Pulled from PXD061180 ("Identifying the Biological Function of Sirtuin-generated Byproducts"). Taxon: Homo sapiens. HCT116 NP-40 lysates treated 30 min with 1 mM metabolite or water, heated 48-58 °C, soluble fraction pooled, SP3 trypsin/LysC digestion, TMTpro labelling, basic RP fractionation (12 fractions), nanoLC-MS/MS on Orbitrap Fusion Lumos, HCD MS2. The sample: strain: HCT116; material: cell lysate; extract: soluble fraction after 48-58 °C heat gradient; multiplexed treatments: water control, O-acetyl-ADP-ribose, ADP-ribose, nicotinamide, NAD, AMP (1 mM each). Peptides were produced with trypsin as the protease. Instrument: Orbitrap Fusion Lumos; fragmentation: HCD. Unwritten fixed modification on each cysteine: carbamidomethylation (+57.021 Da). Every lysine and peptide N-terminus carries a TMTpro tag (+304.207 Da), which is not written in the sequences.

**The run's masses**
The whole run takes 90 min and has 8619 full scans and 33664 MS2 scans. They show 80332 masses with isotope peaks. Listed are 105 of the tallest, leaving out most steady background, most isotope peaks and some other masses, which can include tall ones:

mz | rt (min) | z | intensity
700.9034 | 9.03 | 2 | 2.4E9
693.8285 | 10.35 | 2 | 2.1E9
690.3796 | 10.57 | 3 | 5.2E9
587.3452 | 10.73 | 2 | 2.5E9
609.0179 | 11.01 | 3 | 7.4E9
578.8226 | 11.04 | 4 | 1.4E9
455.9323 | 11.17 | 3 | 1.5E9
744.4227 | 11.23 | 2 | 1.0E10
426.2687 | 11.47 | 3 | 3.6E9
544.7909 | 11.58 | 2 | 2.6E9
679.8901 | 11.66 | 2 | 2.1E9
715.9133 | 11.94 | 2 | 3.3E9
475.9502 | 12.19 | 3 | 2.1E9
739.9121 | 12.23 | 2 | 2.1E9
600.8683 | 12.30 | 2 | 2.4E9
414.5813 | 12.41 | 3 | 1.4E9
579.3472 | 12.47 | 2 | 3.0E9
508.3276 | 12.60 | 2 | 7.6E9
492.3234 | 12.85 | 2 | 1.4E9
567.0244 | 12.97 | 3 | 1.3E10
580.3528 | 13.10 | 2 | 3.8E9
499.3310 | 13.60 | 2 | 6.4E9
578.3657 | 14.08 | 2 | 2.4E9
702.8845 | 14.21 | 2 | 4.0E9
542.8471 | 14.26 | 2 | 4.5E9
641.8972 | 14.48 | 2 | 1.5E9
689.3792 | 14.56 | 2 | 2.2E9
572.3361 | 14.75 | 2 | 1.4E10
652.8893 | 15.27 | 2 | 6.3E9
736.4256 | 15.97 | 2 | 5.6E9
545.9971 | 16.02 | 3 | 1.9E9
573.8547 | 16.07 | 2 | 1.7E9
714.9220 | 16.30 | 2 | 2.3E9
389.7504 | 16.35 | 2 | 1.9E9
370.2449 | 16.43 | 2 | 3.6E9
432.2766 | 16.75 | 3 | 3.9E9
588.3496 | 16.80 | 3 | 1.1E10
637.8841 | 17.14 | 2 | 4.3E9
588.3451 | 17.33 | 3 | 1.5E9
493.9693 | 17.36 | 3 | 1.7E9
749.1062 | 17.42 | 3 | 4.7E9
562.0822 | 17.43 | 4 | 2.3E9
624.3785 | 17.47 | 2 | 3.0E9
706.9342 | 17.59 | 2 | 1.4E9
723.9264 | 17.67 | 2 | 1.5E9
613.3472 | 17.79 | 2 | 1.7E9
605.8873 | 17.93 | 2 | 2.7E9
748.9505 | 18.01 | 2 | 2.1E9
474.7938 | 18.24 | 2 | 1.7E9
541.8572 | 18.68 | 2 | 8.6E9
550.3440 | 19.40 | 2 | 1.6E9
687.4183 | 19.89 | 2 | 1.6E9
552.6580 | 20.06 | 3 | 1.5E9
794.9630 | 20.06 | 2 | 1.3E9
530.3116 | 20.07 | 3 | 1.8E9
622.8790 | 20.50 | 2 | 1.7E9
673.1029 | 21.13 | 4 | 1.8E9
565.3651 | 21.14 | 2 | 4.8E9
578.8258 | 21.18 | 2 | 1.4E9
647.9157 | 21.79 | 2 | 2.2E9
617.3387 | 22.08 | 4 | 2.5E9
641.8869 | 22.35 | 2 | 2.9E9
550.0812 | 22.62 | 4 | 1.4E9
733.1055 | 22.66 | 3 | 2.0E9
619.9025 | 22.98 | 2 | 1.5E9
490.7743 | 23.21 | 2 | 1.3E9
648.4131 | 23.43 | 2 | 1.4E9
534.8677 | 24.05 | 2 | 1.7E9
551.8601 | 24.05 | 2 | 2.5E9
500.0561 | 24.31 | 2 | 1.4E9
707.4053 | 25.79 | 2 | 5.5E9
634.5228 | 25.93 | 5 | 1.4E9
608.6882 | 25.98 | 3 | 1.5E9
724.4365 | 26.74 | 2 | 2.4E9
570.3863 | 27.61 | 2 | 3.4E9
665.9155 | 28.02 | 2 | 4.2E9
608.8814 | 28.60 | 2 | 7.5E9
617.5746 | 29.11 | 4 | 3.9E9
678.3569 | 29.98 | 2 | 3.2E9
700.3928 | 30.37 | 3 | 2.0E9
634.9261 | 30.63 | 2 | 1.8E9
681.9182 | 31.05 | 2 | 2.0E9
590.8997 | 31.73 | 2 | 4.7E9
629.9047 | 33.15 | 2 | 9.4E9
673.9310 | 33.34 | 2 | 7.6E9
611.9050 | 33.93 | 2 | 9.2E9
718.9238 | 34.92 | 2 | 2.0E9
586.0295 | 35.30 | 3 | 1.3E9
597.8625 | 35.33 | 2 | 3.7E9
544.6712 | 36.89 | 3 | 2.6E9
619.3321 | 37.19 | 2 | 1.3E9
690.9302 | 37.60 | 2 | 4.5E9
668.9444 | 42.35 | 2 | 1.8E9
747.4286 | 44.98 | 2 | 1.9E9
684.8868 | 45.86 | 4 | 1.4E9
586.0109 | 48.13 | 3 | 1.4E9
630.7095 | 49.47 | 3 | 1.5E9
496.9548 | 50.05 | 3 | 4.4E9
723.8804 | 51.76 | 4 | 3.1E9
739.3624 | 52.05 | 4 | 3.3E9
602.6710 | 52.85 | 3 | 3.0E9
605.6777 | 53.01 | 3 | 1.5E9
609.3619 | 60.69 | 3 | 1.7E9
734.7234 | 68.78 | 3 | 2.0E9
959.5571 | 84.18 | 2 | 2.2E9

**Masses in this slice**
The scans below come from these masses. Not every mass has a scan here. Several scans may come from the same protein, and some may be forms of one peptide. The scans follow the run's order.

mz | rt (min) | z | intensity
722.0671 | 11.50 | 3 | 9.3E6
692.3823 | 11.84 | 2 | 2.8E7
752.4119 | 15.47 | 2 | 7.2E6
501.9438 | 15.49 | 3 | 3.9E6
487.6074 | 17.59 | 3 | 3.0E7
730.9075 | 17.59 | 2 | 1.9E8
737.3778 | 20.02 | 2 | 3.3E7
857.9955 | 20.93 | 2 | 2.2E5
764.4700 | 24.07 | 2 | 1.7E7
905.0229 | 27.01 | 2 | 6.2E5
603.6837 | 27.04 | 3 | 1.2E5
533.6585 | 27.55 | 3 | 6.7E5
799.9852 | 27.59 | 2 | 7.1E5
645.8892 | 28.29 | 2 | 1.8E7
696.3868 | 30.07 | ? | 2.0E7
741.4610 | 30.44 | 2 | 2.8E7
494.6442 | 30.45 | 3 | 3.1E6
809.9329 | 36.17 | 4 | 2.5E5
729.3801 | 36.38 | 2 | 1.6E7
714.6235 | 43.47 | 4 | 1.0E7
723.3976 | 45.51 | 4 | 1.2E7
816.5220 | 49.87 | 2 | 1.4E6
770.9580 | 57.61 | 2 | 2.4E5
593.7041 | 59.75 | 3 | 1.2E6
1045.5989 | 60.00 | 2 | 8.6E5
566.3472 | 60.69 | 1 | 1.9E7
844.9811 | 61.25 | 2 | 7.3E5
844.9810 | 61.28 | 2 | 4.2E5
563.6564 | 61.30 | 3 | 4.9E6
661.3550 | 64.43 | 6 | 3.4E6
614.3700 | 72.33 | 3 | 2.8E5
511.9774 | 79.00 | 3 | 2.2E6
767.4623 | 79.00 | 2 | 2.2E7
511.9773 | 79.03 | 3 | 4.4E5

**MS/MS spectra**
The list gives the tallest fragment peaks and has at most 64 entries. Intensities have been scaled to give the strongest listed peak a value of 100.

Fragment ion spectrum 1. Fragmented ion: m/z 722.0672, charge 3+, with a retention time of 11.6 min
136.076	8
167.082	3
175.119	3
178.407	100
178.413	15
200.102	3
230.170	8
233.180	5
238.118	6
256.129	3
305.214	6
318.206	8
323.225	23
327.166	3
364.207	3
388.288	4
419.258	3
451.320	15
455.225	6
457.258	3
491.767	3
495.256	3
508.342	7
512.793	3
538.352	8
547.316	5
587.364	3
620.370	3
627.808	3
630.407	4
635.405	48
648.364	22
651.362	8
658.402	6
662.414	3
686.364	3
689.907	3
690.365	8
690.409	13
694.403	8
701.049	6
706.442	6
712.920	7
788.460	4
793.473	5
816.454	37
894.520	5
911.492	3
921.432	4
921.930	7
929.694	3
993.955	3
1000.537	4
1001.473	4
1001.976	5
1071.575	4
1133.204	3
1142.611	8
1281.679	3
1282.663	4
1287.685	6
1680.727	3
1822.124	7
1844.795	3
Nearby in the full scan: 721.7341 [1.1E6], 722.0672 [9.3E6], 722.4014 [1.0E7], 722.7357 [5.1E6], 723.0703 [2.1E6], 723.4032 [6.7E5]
Matched peaks:
451.320,y1 +K
538.352,y2 +S
635.405,y3 +P
318.206,y3(2+)
706.442,y4 +A
793.473,y5 +S
894.520,y6 +T
419.258,b1 +N
547.316,b2 +Q
648.364,b3 +T
816.454,b5 +PA
1000.537,b7 +PS
1071.575,b8 +A
1142.611,b9 +A
620.370,a3
788.460,a5
238.118,int. APS-H2O
256.129,int. APS
327.166,int. QTP
455.225,int. PSAAQ
495.256,int. PAPSAA
305.214,whole tag
Putative IDs: {"NQTPAPSAAQTSAPSK": "confident"}
Protein: Disco-interacting protein 2 homolog B (DIP2B, Q9P265)

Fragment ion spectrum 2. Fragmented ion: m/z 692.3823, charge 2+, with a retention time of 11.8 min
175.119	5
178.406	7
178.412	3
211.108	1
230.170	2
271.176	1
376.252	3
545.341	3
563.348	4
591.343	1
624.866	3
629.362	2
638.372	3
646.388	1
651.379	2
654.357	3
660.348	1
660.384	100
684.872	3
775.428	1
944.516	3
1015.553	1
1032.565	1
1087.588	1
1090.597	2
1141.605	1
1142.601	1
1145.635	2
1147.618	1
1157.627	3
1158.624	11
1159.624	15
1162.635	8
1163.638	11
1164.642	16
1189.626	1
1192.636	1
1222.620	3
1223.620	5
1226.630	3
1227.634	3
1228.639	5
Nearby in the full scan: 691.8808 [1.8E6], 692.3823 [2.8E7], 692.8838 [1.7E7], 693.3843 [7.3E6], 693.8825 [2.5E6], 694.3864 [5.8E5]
Matched peaks:
175.119,y1 +R
545.341,y5
646.388,y6 +T
376.252,b1 +A
591.343,b3 +TN
271.176,y2-NH3
629.362,y6-NH3
944.516,y9-CH4SO
775.428,b5-CH4SO
1032.565,b8-CH4SO
563.348,a3
660.384,precursor-CH4SO(2+)
Putative IDs: {"ATNM[Oxidation]TVSAIR": "probable"}
Protein: Carnitine O-palmitoyltransferase 2, mitochondrial (CPT2, P23786)

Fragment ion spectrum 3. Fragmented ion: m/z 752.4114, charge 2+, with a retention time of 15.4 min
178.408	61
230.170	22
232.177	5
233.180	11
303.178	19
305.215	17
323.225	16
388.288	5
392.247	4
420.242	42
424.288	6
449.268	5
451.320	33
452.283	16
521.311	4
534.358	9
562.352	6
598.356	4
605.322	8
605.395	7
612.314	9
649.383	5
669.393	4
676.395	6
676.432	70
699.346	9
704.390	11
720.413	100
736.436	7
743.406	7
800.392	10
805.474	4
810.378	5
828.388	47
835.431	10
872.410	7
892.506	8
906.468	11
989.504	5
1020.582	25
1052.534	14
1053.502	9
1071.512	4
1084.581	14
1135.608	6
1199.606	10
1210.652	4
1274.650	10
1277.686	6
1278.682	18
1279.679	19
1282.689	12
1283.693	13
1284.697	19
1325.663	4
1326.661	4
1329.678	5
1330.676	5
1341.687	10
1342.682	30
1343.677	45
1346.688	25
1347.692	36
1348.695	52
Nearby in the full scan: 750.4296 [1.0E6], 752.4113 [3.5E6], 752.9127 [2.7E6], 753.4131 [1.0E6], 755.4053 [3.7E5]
Matched peaks:
451.320,y1 +K
676.432,y3 +PQ
805.474,y4 +E
892.506,y5 +S
1052.534,y6 +C
452.283,b1 +F
612.314,b2 +C
699.346,b3 +S
828.388,b4 +E
1053.502,b6 +PQ
562.352,y2-NH3
810.378,b4-H2O
424.288,a1
800.392,a4
743.406,precursor-H2O(2+)
305.215,whole tag
Putative IDs: {"FCSEPQK": "confident"}
Protein: DNA-directed RNA polymerase, mitochondrial (POLRMT, O00411)

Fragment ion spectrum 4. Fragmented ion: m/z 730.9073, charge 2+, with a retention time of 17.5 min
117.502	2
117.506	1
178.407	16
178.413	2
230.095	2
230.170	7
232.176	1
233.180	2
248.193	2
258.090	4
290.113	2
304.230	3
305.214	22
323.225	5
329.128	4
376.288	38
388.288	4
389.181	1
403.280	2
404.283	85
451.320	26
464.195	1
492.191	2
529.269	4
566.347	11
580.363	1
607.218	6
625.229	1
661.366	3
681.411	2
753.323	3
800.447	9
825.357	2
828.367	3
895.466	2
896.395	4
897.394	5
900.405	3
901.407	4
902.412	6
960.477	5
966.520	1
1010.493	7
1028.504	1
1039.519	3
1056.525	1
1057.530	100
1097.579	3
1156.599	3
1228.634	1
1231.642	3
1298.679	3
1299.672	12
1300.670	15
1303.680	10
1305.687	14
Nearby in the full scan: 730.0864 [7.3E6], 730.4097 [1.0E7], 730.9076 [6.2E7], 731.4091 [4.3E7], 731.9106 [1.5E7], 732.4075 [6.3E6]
Matched peaks:
451.320,y1 +K
566.347,y2 +D
800.447,y4 +AY
960.477,y5 +C
1057.530,y6 +P
529.269,y6(2+)
404.283,b1 +V
661.366,b3 +PC
895.466,b5 +AY
1010.493,b6 +D
1039.519,y6-H2O
376.288,a1
230.095,int. PC-CO
258.090,int. PC
329.128,int. PCA
492.191,int. PCAY
607.218,int. PCAYD
305.214,whole tag
Putative IDs: {"VPCAYDK": "probable"}
Protein: Crk-like protein (CRKL, P46109)

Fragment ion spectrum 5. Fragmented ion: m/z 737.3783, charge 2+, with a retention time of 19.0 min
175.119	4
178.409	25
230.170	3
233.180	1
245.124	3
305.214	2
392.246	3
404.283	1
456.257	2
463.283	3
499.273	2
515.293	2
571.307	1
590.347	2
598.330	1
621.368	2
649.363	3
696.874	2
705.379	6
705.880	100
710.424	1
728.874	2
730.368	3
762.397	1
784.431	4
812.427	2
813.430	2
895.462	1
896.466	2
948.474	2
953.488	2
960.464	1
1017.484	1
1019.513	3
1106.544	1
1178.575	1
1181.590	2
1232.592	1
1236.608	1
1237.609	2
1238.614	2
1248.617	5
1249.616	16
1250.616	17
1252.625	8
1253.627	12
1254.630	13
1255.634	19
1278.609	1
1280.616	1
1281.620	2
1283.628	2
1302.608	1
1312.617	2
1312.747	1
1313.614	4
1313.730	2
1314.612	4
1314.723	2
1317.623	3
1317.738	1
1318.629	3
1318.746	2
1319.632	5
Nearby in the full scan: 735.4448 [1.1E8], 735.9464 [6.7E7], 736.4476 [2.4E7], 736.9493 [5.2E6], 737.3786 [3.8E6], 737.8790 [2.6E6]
Matched peaks:
175.119,y1 +R
515.293,y5
392.246,b1 +S
463.283,b2 +A
649.363,b3 +W
812.427,b4 +Y
245.124,y2-NH3
598.330,y6-CH4SO
895.462,b5-CH4SO
1281.620,b9-H2O
621.368,a3
784.431,a4
705.379,precursor-CH4SO(2+)
305.214,whole tag
Putative IDs: {"SAWYM[Oxidation]GPVSR": "probable"}
Protein: Crk-like protein (CRKL, P46109)

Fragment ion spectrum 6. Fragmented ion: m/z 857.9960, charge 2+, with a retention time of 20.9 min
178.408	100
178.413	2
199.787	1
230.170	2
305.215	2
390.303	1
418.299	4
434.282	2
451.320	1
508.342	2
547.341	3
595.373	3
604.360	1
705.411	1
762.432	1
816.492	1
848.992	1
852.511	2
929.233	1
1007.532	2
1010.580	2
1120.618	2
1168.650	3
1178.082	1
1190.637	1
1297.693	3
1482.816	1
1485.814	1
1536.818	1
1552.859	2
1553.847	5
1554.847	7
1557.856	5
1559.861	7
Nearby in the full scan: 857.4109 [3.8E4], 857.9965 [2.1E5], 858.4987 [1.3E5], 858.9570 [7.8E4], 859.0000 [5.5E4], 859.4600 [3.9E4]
Matched peaks:
451.320,y1 +K
508.342,y2 +G
595.373,y3 +S
852.511,y6 +GSL
1010.580,y8 +GT
1168.650,y10 +GT
1297.693,y11 +E
418.299,b1 +I
547.341,b2 +E
604.360,b3 +G
705.411,b4 +T
762.432,b5 +G
1007.532,b8 +TGS
1120.618,b9 +L
390.303,a1
848.992,precursor-H2O(2+)
305.215,whole tag
Putative IDs: {"IEGTGTGSLSGK": "confident"}
Protein: Uncharacterized protein C2orf15 (C2orf15, Q8WU43)

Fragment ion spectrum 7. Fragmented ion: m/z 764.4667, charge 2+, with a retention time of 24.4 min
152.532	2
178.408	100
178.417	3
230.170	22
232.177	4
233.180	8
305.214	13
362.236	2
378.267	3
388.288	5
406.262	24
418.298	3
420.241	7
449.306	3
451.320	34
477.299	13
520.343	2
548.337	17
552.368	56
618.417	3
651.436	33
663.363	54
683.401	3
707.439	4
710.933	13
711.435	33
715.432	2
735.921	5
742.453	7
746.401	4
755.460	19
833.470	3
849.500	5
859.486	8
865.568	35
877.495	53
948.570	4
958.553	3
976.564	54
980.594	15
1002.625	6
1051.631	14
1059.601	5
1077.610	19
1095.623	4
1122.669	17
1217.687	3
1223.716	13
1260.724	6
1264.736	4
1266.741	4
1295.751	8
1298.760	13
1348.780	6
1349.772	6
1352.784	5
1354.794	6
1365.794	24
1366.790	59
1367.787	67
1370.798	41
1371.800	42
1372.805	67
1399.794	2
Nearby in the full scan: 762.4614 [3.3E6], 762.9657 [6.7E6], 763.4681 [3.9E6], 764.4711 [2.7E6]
Matched peaks:
451.320,y1 +K
552.368,y2 +T
651.436,y3 +V
865.568,y5 +TL
980.594,y6 +D
1051.631,y7 +A
1122.669,y8 +A
406.262,b1 +T
477.299,b2 +A
548.337,b3 +A
663.363,b4 +D
877.495,b6 +TL
976.564,b7 +V
1077.610,b8 +T
746.401,b5-H2O
859.486,b6-H2O
958.553,b7-H2O
1059.601,b8-H2O
378.267,a1
449.306,a2
520.343,a3
849.500,a6
948.570,a7
755.460,precursor-H2O(2+)
305.214,whole tag
Putative IDs: {"TAADTLVTK": "confident"}
Protein: Palmitoyl-protein thioesterase ABHD10, mitochondrial (ABHD10, Q9NUJ1)

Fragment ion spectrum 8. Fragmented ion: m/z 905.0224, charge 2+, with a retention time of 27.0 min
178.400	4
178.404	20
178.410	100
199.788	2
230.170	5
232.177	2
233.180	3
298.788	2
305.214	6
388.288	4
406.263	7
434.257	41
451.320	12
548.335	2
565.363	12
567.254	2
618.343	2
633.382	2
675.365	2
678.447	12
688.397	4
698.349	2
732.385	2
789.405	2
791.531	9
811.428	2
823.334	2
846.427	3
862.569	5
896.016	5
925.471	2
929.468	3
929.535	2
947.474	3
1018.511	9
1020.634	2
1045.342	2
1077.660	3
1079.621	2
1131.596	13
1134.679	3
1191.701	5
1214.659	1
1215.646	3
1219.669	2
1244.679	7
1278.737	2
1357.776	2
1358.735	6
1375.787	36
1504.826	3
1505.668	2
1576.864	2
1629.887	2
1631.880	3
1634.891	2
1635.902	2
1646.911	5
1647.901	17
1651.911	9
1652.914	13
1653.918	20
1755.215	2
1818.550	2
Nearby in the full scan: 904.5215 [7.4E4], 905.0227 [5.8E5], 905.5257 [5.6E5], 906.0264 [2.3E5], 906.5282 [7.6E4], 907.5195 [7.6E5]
Matched peaks:
451.320,y1 +K
565.363,y2 +N
678.447,y3 +L
791.531,y4 +L
862.569,y5 +A
1020.634,y7 +GT
1077.660,y8 +G
1134.679,y9 +G
1191.701,y10 +G
1278.737,y11 +S
1375.787,y12 +P
688.397,y12(2+)
434.257,b1 +E
618.343,b3 +PS
675.365,b4 +G
732.385,b5 +G
789.405,b6 +G
846.427,b7 +G
947.474,b8 +T
1018.511,b9 +A
1131.596,b10 +L
1244.679,b11 +L
1358.735,b12 +N
548.335,y2-NH3
1357.776,y12-H2O
929.468,b8-H2O
406.263,a1
896.016,precursor-H2O(2+)
305.214,whole tag
Putative IDs: {"EPSGGGGTALLNK": "confident"}
Protein: mRNA decay activator protein ZFP36L2 (ZFP36L2, P47974)

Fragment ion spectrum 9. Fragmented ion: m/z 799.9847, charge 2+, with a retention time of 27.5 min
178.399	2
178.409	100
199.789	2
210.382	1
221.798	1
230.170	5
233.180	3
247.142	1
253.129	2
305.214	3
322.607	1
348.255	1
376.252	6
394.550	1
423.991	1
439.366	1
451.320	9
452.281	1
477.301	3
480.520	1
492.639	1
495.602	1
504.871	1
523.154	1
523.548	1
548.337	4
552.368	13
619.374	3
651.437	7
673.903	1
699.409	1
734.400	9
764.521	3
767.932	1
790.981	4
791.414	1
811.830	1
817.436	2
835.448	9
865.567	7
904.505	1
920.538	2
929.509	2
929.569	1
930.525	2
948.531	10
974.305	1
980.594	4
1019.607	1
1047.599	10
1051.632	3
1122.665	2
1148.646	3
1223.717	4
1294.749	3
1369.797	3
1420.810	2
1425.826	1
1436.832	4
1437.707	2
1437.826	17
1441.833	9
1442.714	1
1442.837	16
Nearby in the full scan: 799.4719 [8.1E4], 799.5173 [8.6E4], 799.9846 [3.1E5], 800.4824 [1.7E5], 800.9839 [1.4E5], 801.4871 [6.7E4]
Relative to scan 7, this peptide measures about 71.04 Da heavier. Shared peaks include that scan's y1, y2, y3, y5, y6, y7 and y8. Shifted by that mass: that scan's b1 to 477.301 (b2 here), b2 to 548.337 (b3 here), b3 to 619.374 (b4 here), b4 to 734.400 (b5 here), b6 to 948.531 (b7 here).
Matched peaks:
451.320,y1 +K
552.368,y2 +T
651.437,y3 +V
764.521,y4 +L
865.567,y5 +T
980.594,y6 +D
1051.632,y7 +A
1122.665,y8 +A
1223.717,y9 +T
376.252,b1 +A
477.301,b2 +T
548.337,b3 +A
619.374,b4 +A
734.400,b5 +D
835.448,b6 +T
948.531,b7 +L
1047.599,b8 +V
1148.646,b9 +T
817.436,b6-H2O
930.525,b7-H2O
348.255,a1
920.538,a7
1019.607,a8
790.981,precursor-H2O(2+)
305.214,whole tag
Putative IDs: {"ATAADTLVTK": "confident"}
Protein: Palmitoyl-protein thioesterase ABHD10, mitochondrial (ABHD10, Q9NUJ1)

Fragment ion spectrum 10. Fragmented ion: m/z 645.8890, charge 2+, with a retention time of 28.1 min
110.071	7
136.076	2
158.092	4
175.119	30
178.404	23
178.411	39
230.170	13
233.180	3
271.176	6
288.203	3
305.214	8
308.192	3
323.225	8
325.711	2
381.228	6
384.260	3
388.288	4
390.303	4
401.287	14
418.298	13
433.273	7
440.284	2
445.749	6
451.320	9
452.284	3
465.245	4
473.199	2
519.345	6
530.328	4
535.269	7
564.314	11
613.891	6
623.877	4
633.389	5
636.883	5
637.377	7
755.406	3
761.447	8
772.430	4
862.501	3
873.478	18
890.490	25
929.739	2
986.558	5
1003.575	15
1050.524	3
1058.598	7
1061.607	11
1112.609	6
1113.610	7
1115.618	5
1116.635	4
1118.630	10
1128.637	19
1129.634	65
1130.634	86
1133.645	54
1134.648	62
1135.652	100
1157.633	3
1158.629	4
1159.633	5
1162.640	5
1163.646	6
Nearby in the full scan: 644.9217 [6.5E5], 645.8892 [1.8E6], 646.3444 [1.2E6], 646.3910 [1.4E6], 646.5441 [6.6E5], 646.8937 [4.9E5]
Matched peaks:
175.119,y1 +R
288.203,y2 +L
401.287,y3 +L
530.328,y4 +E
772.430,y6 +NQ
873.478,y7 +T
418.298,b1 +L
519.345,b2 +T
633.389,b3 +N
761.447,b4 +Q
890.490,b5 +E
1003.575,b6 +L
158.092,y1-NH3
271.176,y2-NH3
384.260,y3-NH3
755.406,y6-NH3
390.303,a1
862.501,a5
636.883,precursor-H2O(2+)
637.377,precursor-NH3(2+)
473.199,int. TNQE
305.214,whole tag
Putative IDs: {"LTNQELLR": "confident"}
Protein: Transmembrane protein 214 (TMEM214, Q6NUQ4)

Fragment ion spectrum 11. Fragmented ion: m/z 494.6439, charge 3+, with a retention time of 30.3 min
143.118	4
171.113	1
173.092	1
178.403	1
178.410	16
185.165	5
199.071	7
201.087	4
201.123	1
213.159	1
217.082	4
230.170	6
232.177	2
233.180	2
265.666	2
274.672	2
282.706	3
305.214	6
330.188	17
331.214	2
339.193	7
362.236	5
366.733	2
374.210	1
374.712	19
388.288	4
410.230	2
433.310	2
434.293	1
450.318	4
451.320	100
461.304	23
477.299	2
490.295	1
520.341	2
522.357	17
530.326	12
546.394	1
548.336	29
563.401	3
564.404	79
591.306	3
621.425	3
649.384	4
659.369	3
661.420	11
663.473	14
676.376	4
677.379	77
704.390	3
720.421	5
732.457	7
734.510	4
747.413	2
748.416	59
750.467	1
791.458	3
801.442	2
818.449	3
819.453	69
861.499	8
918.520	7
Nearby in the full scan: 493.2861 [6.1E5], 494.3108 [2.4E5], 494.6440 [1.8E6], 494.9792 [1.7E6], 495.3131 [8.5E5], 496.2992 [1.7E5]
Matched peaks:
451.320,y1 +K
564.404,y2 +L
282.706,y2(2+)
663.473,y3 +V
734.510,y4 +A
362.236,b1 +G
461.304,b2 +V
548.336,b3 +S
677.379,b4 +E
748.416,b5 +A
819.453,b6 +A
918.520,b7 +V
434.293,y1-NH3
546.394,y2-H2O
530.326,b3-H2O
659.369,b4-H2O
801.442,b6-H2O
433.310,a2
520.341,a3
649.384,a4
720.421,a5
791.458,a6
143.118,int. AV-CO
171.113,int. AV
173.092,int. EA-CO
185.165,int. VL-CO
199.071,int. SE-H2O
201.087,int. EA
213.159,int. VL
217.082,int. SE
305.214,whole tag
Putative IDs: {"GVSEAAVLK": "confident"}
Protein: SR-related and CTD-associated factor 4 (SCAF4, O95104)

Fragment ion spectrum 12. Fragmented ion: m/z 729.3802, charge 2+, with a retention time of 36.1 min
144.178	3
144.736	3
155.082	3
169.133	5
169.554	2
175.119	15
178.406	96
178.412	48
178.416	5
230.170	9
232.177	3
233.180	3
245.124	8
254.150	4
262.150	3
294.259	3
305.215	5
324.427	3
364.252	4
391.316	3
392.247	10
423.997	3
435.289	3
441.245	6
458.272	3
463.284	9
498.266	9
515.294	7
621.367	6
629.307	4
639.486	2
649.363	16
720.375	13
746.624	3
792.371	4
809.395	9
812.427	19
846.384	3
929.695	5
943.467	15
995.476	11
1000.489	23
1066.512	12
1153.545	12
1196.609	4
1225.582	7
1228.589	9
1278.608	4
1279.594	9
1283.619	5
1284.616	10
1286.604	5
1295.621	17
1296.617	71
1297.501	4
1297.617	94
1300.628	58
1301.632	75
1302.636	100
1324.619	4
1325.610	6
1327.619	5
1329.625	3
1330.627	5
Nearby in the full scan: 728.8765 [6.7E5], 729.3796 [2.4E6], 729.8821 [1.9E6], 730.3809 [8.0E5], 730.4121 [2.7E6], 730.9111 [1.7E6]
Against scan 5, the neutral mass is about 16.00 Da lighter. Shared peaks include scan 5's b1, b2, b3, b4, y1 and y5.
Matched peaks:
175.119,y1 +R
262.150,y2 +S
458.272,y4 +PV
515.294,y5 +G
809.395,y7 +YM
995.476,y8 +W
1066.512,y9 +A
392.247,b1 +S
463.284,b2 +A
649.363,b3 +W
812.427,b4 +Y
943.467,b5 +M
1000.489,b6 +G
1196.609,b8 +PV
245.124,y2-NH3
441.245,y4-NH3
498.266,y5-NH3
629.307,y6-NH3
792.371,y7-NH3
364.252,a1
435.289,a2
621.367,a3
720.375,precursor-H2O(2+)
254.150,int. GPV
305.215,whole tag
Putative IDs: {"SAWYMGPVSR": "confident"}
Protein: Crk-like protein (CRKL, P46109)

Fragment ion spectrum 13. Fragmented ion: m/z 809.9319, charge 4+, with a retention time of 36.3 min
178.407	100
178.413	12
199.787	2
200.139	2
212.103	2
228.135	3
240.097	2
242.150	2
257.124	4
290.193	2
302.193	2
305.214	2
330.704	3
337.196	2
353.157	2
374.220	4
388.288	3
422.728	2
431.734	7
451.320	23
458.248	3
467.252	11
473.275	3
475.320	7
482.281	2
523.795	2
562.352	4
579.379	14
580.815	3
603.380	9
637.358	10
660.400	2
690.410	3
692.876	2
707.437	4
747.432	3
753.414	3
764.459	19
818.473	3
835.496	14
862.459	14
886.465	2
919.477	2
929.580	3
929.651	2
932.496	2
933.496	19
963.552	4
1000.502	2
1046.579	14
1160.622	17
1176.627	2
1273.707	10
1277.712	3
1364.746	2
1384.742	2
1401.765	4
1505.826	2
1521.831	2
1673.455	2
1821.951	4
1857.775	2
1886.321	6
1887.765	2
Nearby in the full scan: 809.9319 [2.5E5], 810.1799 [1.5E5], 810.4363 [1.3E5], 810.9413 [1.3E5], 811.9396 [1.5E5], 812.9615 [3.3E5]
Matched peaks:
451.320,y1 +K
579.379,y2 +Q
290.193,y2(2+)
707.437,y3 +Q
764.459,y4 +G
835.496,y5 +A
963.552,y6 +Q
482.281,y6(2+)
1277.712,y10
1364.746,y11 +S
475.320,b2 +GL
603.380,b3 +Q
660.400,b4 +G
747.432,b5 +S
862.459,b6 +D
933.496,b7 +A
1046.579,b8 +L
1160.622,b9 +N
1273.707,b10 +I
1401.765,b11 +Q
562.352,y2-NH3
690.410,y3-NH3
374.220,y4-NH3(2+)
818.473,y5-NH3
1384.742,b11-NH3
200.139,int. LN-CO
228.135,int. LN
242.150,int. LQ
257.124,int. QQ
305.214,whole tag
Putative IDs: {"GLQGSDALNIQQNQTSGGSLQAGQQK": "confident"}
Protein: Transcription factor Sp1 (SP1, P08047)

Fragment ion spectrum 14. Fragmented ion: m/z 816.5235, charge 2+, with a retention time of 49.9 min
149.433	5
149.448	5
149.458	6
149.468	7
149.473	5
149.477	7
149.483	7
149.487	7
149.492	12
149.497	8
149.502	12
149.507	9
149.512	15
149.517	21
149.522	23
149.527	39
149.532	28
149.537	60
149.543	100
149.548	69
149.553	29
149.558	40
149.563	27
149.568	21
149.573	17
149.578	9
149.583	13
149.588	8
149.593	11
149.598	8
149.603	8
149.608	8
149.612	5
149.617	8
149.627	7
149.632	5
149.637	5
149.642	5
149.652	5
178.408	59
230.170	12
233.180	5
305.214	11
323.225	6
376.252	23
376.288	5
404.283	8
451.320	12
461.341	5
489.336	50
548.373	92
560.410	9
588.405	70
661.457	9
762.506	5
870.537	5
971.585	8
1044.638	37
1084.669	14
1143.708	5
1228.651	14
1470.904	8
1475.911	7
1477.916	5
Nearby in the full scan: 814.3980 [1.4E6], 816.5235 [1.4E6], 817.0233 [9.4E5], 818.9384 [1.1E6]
Matched peaks:
451.320,y1 +K
548.373,y2 +P
661.457,y3 +L
762.506,y4 +T
1044.638,y7 +PAN
1143.708,y8 +V
376.252,b1 +A
489.336,b2 +L
588.405,b3 +V
870.537,b6 +PAN
971.585,b7 +T
1084.669,b8 +L
461.341,a2
560.410,a3
305.214,whole tag
Putative IDs: {"ALVPANTLPK": "confident"}
Protein: Disco-interacting protein 2 homolog B (DIP2B, Q9P265) (or a close relative)

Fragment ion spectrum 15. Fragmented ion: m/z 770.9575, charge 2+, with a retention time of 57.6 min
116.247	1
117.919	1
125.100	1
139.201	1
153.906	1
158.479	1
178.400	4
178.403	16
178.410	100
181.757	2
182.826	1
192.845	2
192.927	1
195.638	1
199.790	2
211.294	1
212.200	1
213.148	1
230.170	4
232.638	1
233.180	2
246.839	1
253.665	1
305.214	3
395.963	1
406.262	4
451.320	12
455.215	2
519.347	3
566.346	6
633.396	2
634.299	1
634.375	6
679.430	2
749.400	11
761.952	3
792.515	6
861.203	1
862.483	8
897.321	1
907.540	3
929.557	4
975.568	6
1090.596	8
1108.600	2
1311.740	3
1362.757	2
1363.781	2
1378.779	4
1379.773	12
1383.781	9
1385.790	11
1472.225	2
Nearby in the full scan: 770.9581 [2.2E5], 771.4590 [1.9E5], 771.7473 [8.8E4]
Matched peaks:
451.320,y1 +K
566.346,y2 +D
679.430,y3 +I
792.515,y4 +L
907.540,y5 +D
406.262,b1 +T
519.347,b2 +I
634.375,b3 +D
749.400,b4 +D
862.483,b5 +L
975.568,b6 +I
1090.596,b7 +D
761.952,precursor-H2O(2+)
305.214,whole tag
Putative IDs: {"TIDDLIDK": "confident"}
Protein: Palmitoyl-protein thioesterase ABHD10, mitochondrial (ABHD10, Q9NUJ1)

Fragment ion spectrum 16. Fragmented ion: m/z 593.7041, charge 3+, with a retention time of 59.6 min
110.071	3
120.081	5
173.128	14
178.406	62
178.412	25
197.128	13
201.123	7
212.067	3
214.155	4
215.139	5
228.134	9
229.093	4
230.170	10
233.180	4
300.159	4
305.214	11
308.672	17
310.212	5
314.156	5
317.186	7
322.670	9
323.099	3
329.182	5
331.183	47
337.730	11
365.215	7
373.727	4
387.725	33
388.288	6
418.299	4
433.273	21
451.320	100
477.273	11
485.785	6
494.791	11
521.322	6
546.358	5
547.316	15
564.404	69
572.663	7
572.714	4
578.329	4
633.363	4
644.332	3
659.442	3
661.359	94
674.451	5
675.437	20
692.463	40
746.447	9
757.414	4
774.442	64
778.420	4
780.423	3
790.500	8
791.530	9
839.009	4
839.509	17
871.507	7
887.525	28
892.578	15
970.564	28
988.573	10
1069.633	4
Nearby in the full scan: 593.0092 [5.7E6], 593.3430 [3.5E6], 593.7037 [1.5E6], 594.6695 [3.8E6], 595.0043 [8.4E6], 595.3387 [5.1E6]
Matched peaks:
451.320,y1 +K
564.404,y2 +L
692.463,y3 +Q
791.530,y4 +V
892.578,y5 +T
433.273,b1 +Q
547.316,b2 +N
661.359,b3 +N
774.442,b4 +L
887.525,b5 +L
988.573,b6 +T
674.451,y3-H2O
675.437,y3-NH3
644.332,b3-NH3
757.414,b4-NH3
970.564,b6-H2O
1069.633,b7-H2O
633.363,a3
746.447,a4
173.128,int. TV-CO
197.128,int. LT-H2O
201.123,int. TV
215.139,int. LT
228.134,int. NL
229.093,int. NN
329.182,int. TVQ
305.214,whole tag
Putative IDs: {"QNNLLTVQLK": "confident"}
Protein: Intermembrane lipid transfer protein VPS13B (VPS13B, Q7Z7G8)

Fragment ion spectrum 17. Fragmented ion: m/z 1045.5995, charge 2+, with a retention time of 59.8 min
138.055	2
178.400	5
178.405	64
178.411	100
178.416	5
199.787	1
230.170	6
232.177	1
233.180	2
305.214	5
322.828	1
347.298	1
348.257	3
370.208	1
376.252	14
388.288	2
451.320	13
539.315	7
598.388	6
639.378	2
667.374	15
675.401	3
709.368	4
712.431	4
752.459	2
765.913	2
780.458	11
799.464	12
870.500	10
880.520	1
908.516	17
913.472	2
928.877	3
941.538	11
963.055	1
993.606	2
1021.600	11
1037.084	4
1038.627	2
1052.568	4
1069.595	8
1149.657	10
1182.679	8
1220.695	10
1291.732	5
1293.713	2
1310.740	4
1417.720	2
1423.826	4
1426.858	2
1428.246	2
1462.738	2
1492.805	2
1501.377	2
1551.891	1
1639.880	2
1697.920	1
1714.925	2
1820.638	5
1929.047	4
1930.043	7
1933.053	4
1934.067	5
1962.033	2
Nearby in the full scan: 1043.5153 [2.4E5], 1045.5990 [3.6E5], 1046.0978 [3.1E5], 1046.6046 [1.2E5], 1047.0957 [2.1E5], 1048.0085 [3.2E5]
Matched peaks:
451.320,y1 +K
598.388,y2 +F
712.431,y3 +N
799.464,y4 +S
870.500,y5 +A
941.538,y6 +A
1069.595,y7 +Q
1182.679,y8 +L
1310.740,y9 +Q
1423.826,y10 +L
1551.891,y11 +Q
376.252,b1 +A
539.315,b2 +Y
667.374,b3 +Q
780.458,b4 +L
908.516,b5 +Q
1021.600,b6 +L
1149.657,b7 +Q
1220.695,b8 +A
1291.732,b9 +A
1492.805,b11 +SN
1639.880,b12 +F
1052.568,y7-NH3
1293.713,y9-NH3
1697.920,y12-NH3
348.257,a1
639.378,a3
752.459,a4
880.520,a5
993.606,a6
1037.084,precursor-NH3(2+)
370.208,int. QLQ
305.214,whole tag
Putative IDs: {"AYQLQLQAASNFK": "confident"}
Protein: Casein kinase II subunit beta (CSNK2B, P67870)

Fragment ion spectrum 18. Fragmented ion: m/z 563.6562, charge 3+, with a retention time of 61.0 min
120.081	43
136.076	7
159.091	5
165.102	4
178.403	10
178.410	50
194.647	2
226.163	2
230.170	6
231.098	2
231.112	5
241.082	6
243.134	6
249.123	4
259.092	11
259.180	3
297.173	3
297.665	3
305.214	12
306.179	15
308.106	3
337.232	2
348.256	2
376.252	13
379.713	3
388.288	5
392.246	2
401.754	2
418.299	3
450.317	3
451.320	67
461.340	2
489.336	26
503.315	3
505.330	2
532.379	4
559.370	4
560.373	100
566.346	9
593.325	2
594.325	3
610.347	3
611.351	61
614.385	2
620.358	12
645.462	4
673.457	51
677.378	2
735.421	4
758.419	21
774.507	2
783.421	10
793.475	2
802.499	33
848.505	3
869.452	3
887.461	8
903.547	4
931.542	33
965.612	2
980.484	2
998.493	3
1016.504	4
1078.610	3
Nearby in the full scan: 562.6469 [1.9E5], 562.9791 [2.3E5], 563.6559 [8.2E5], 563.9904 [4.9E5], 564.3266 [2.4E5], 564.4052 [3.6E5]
Matched peaks:
451.320,y1 +K
226.163,y1(2+)
611.351,y2 +C
306.179,y2(2+)
758.419,y3 +F
379.713,y3(2+)
887.461,y4 +E
1016.504,y5 +E
376.252,b1 +A
489.336,b2 +L
560.373,b3 +A
673.457,b4 +I
802.499,b5 +E
931.542,b6 +E
1078.610,b7 +F
594.325,y2-NH3
297.665,y2-NH3(2+)
869.452,y4-H2O
998.493,y5-H2O
348.256,a1
461.340,a2
532.379,a3
645.462,a4
774.507,a5
903.547,a6
231.098,int. EE-CO
241.082,int. EE-H2O
243.134,int. IE
259.092,int. EE
308.106,int. FC
120.081,F immonium
305.214,whole tag
Putative IDs: {"ALAIEEFCK": "confident"}
Protein: Palmitoyl-protein thioesterase ABHD10, mitochondrial (ABHD10, Q9NUJ1)

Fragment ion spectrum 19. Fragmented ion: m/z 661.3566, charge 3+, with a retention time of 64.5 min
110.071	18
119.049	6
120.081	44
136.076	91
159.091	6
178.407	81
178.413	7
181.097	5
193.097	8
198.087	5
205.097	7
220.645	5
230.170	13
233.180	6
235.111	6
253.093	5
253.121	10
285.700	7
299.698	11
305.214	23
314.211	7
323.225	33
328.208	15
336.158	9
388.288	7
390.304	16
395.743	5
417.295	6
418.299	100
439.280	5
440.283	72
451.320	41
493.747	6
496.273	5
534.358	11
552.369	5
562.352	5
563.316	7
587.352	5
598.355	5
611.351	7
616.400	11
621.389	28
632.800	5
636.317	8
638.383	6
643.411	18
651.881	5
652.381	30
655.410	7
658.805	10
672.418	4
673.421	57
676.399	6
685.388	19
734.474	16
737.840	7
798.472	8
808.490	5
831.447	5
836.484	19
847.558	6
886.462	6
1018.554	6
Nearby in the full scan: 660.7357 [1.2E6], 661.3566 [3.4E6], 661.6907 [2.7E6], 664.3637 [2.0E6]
Matched peaks: none made
Putative IDs: unknown

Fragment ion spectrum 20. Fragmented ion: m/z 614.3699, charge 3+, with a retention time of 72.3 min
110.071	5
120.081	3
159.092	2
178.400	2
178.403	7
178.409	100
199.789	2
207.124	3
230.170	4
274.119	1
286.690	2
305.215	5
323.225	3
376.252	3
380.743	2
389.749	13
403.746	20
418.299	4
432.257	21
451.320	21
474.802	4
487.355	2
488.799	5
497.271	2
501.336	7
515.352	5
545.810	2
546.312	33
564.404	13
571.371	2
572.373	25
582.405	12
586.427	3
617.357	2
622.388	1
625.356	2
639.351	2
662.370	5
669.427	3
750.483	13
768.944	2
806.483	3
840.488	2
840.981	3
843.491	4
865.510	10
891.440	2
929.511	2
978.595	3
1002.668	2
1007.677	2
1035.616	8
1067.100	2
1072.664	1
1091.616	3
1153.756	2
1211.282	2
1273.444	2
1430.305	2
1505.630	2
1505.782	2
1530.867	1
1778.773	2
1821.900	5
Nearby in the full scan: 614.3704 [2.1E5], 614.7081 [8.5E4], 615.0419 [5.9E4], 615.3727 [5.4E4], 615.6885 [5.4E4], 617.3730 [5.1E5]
Matched peaks:
451.320,y1 +K
564.404,y2 +L
750.483,y3 +W
865.510,y4 +D
978.595,y5 +L
1035.616,y6 +G
515.352,b2 +PL
572.373,b3 +G
669.427,b4 +P
806.483,b5 +H
403.746,b5(2+)
432.257,b6(2+) +G
488.799,b7(2+) +L
1091.616,b8 +D
546.312,b8(2+)
639.351,b9(2+) +W
487.355,a2
110.071,H immonium
159.092,W immonium
305.215,whole tag
Putative IDs: {"PLGPHGLDWLK": "confident"}
Protein: DNA-directed RNA polymerase, mitochondrial (POLRMT, O00411)

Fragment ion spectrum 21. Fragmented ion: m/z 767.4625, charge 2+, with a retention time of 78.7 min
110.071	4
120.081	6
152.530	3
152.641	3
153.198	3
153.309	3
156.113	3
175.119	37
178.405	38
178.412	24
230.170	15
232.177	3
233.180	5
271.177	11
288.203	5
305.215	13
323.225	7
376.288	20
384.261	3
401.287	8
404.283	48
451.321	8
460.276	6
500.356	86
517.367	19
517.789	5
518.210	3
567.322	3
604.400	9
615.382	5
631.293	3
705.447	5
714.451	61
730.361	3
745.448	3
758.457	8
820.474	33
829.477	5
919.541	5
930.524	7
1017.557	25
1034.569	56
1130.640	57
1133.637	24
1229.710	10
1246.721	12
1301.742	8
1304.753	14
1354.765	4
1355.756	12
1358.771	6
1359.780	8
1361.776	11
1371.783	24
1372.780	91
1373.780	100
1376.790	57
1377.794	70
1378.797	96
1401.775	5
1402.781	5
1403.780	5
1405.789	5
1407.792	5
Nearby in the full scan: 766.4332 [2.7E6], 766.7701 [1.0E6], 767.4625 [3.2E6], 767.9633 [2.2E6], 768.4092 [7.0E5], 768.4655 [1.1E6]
Matched peaks:
175.119,y1 +R
288.203,y2 +L
401.287,y3 +I
500.356,y4 +V
615.382,y5 +D
714.451,y6 +V
829.477,y7 +D
930.524,y8 +T
1017.557,y9 +S
1130.640,y10 +L
404.283,b1 +V
517.367,b2 +L
604.400,b3 +S
705.447,b4 +T
820.474,b5 +D
919.541,b6 +V
1034.569,b7 +D
1133.637,b8 +V
1246.721,b9 +I
271.177,y2-NH3
384.261,y3-NH3
376.288,a1
758.457,precursor-H2O(2+)
305.215,whole tag
Putative IDs: {"VLSTDVDVILR": "confident"}
Protein: Palmitoyl-protein thioesterase ABHD10, mitochondrial (ABHD10, Q9NUJ1)

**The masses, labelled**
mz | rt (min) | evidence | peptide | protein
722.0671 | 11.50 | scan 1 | NQTPAPSAAQTSAPSK | DIP2B
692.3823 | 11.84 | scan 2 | ATNM[Oxidation]TVSAIR | CPT2
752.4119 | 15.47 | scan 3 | FCSEPQK | POLRMT
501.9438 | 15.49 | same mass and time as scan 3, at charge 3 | FCSEPQK | POLRMT
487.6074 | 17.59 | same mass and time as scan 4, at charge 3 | VPCAYDK | CRKL
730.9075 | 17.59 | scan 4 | VPCAYDK | CRKL
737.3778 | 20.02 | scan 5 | SAWYM[Oxidation]GPVSR | CRKL
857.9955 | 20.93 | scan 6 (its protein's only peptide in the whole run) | IEGTGTGSLSGK | C2orf15 (rests on one peptide)
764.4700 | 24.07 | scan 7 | TAADTLVTK | ABHD10
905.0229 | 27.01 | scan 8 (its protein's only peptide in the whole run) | EPSGGGGTALLNK | ZFP36L2 (rests on one peptide)
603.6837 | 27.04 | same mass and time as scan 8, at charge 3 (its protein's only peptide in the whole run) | EPSGGGGTALLNK | ZFP36L2 (rests on one peptide)
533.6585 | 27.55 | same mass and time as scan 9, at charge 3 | ATAADTLVTK | ABHD10
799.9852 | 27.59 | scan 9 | ATAADTLVTK | ABHD10
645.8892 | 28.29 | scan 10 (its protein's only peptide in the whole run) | LTNQELLR | TMEM214 (rests on one peptide)
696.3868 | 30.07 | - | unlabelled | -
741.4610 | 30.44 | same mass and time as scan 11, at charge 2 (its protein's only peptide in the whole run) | GVSEAAVLK | SCAF4 (rests on one peptide)
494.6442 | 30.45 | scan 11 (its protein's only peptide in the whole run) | GVSEAAVLK | SCAF4 (rests on one peptide)
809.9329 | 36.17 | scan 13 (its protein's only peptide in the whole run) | GLQGSDALNIQQNQTSGGSLQAGQQK | SP1 (rests on one peptide)
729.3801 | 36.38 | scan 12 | SAWYMGPVSR | CRKL
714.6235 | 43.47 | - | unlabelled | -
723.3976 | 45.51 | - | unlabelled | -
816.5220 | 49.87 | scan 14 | ALVPANTLPK | DIP2B (or a close relative)
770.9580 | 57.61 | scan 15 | TIDDLIDK | ABHD10
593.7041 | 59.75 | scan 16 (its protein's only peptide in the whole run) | QNNLLTVQLK | VPS13B (rests on one peptide)
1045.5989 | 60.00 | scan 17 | AYQLQLQAASNFK | CSNK2B
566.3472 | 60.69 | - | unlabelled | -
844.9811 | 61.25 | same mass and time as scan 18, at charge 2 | ALAIEEFCK | ABHD10
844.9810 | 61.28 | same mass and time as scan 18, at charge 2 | ALAIEEFCK | ABHD10
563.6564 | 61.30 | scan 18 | ALAIEEFCK | ABHD10
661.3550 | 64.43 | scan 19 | unlabelled | -
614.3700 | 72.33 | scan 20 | PLGPHGLDWLK | POLRMT
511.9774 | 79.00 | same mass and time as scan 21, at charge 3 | VLSTDVDVILR | ABHD10
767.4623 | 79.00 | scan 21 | VLSTDVDVILR | ABHD10
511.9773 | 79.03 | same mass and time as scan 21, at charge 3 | VLSTDVDVILR | ABHD10

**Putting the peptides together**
- Scans 1 and 14: 2 peptides of Disco-interacting protein 2 homolog B (DIP2B, Q9P265). These scans cover residues 69-84 and 897-906 of its 1576 residues. 1 of the peptides could also come from a close relative.
- Scans 3 and 20: 2 peptides of DNA-directed RNA polymerase, mitochondrial (POLRMT, O00411). These scans cover residues 832-842 and 1191-1197 of its 1230 residues.
- Scans 4, 5 and 12: 2 peptides of Crk-like protein (CRKL, P46109). These scans cover residues 12-21 and 247-253 of its 303 residues.
- Scans 7, 9, 15, 18 and 21: 5 peptides of Palmitoyl-protein thioesterase ABHD10, mitochondrial (ABHD10, Q9NUJ1). These scans cover residues 93-101, 176-185, 264-274 and 293-300 of its 306 residues.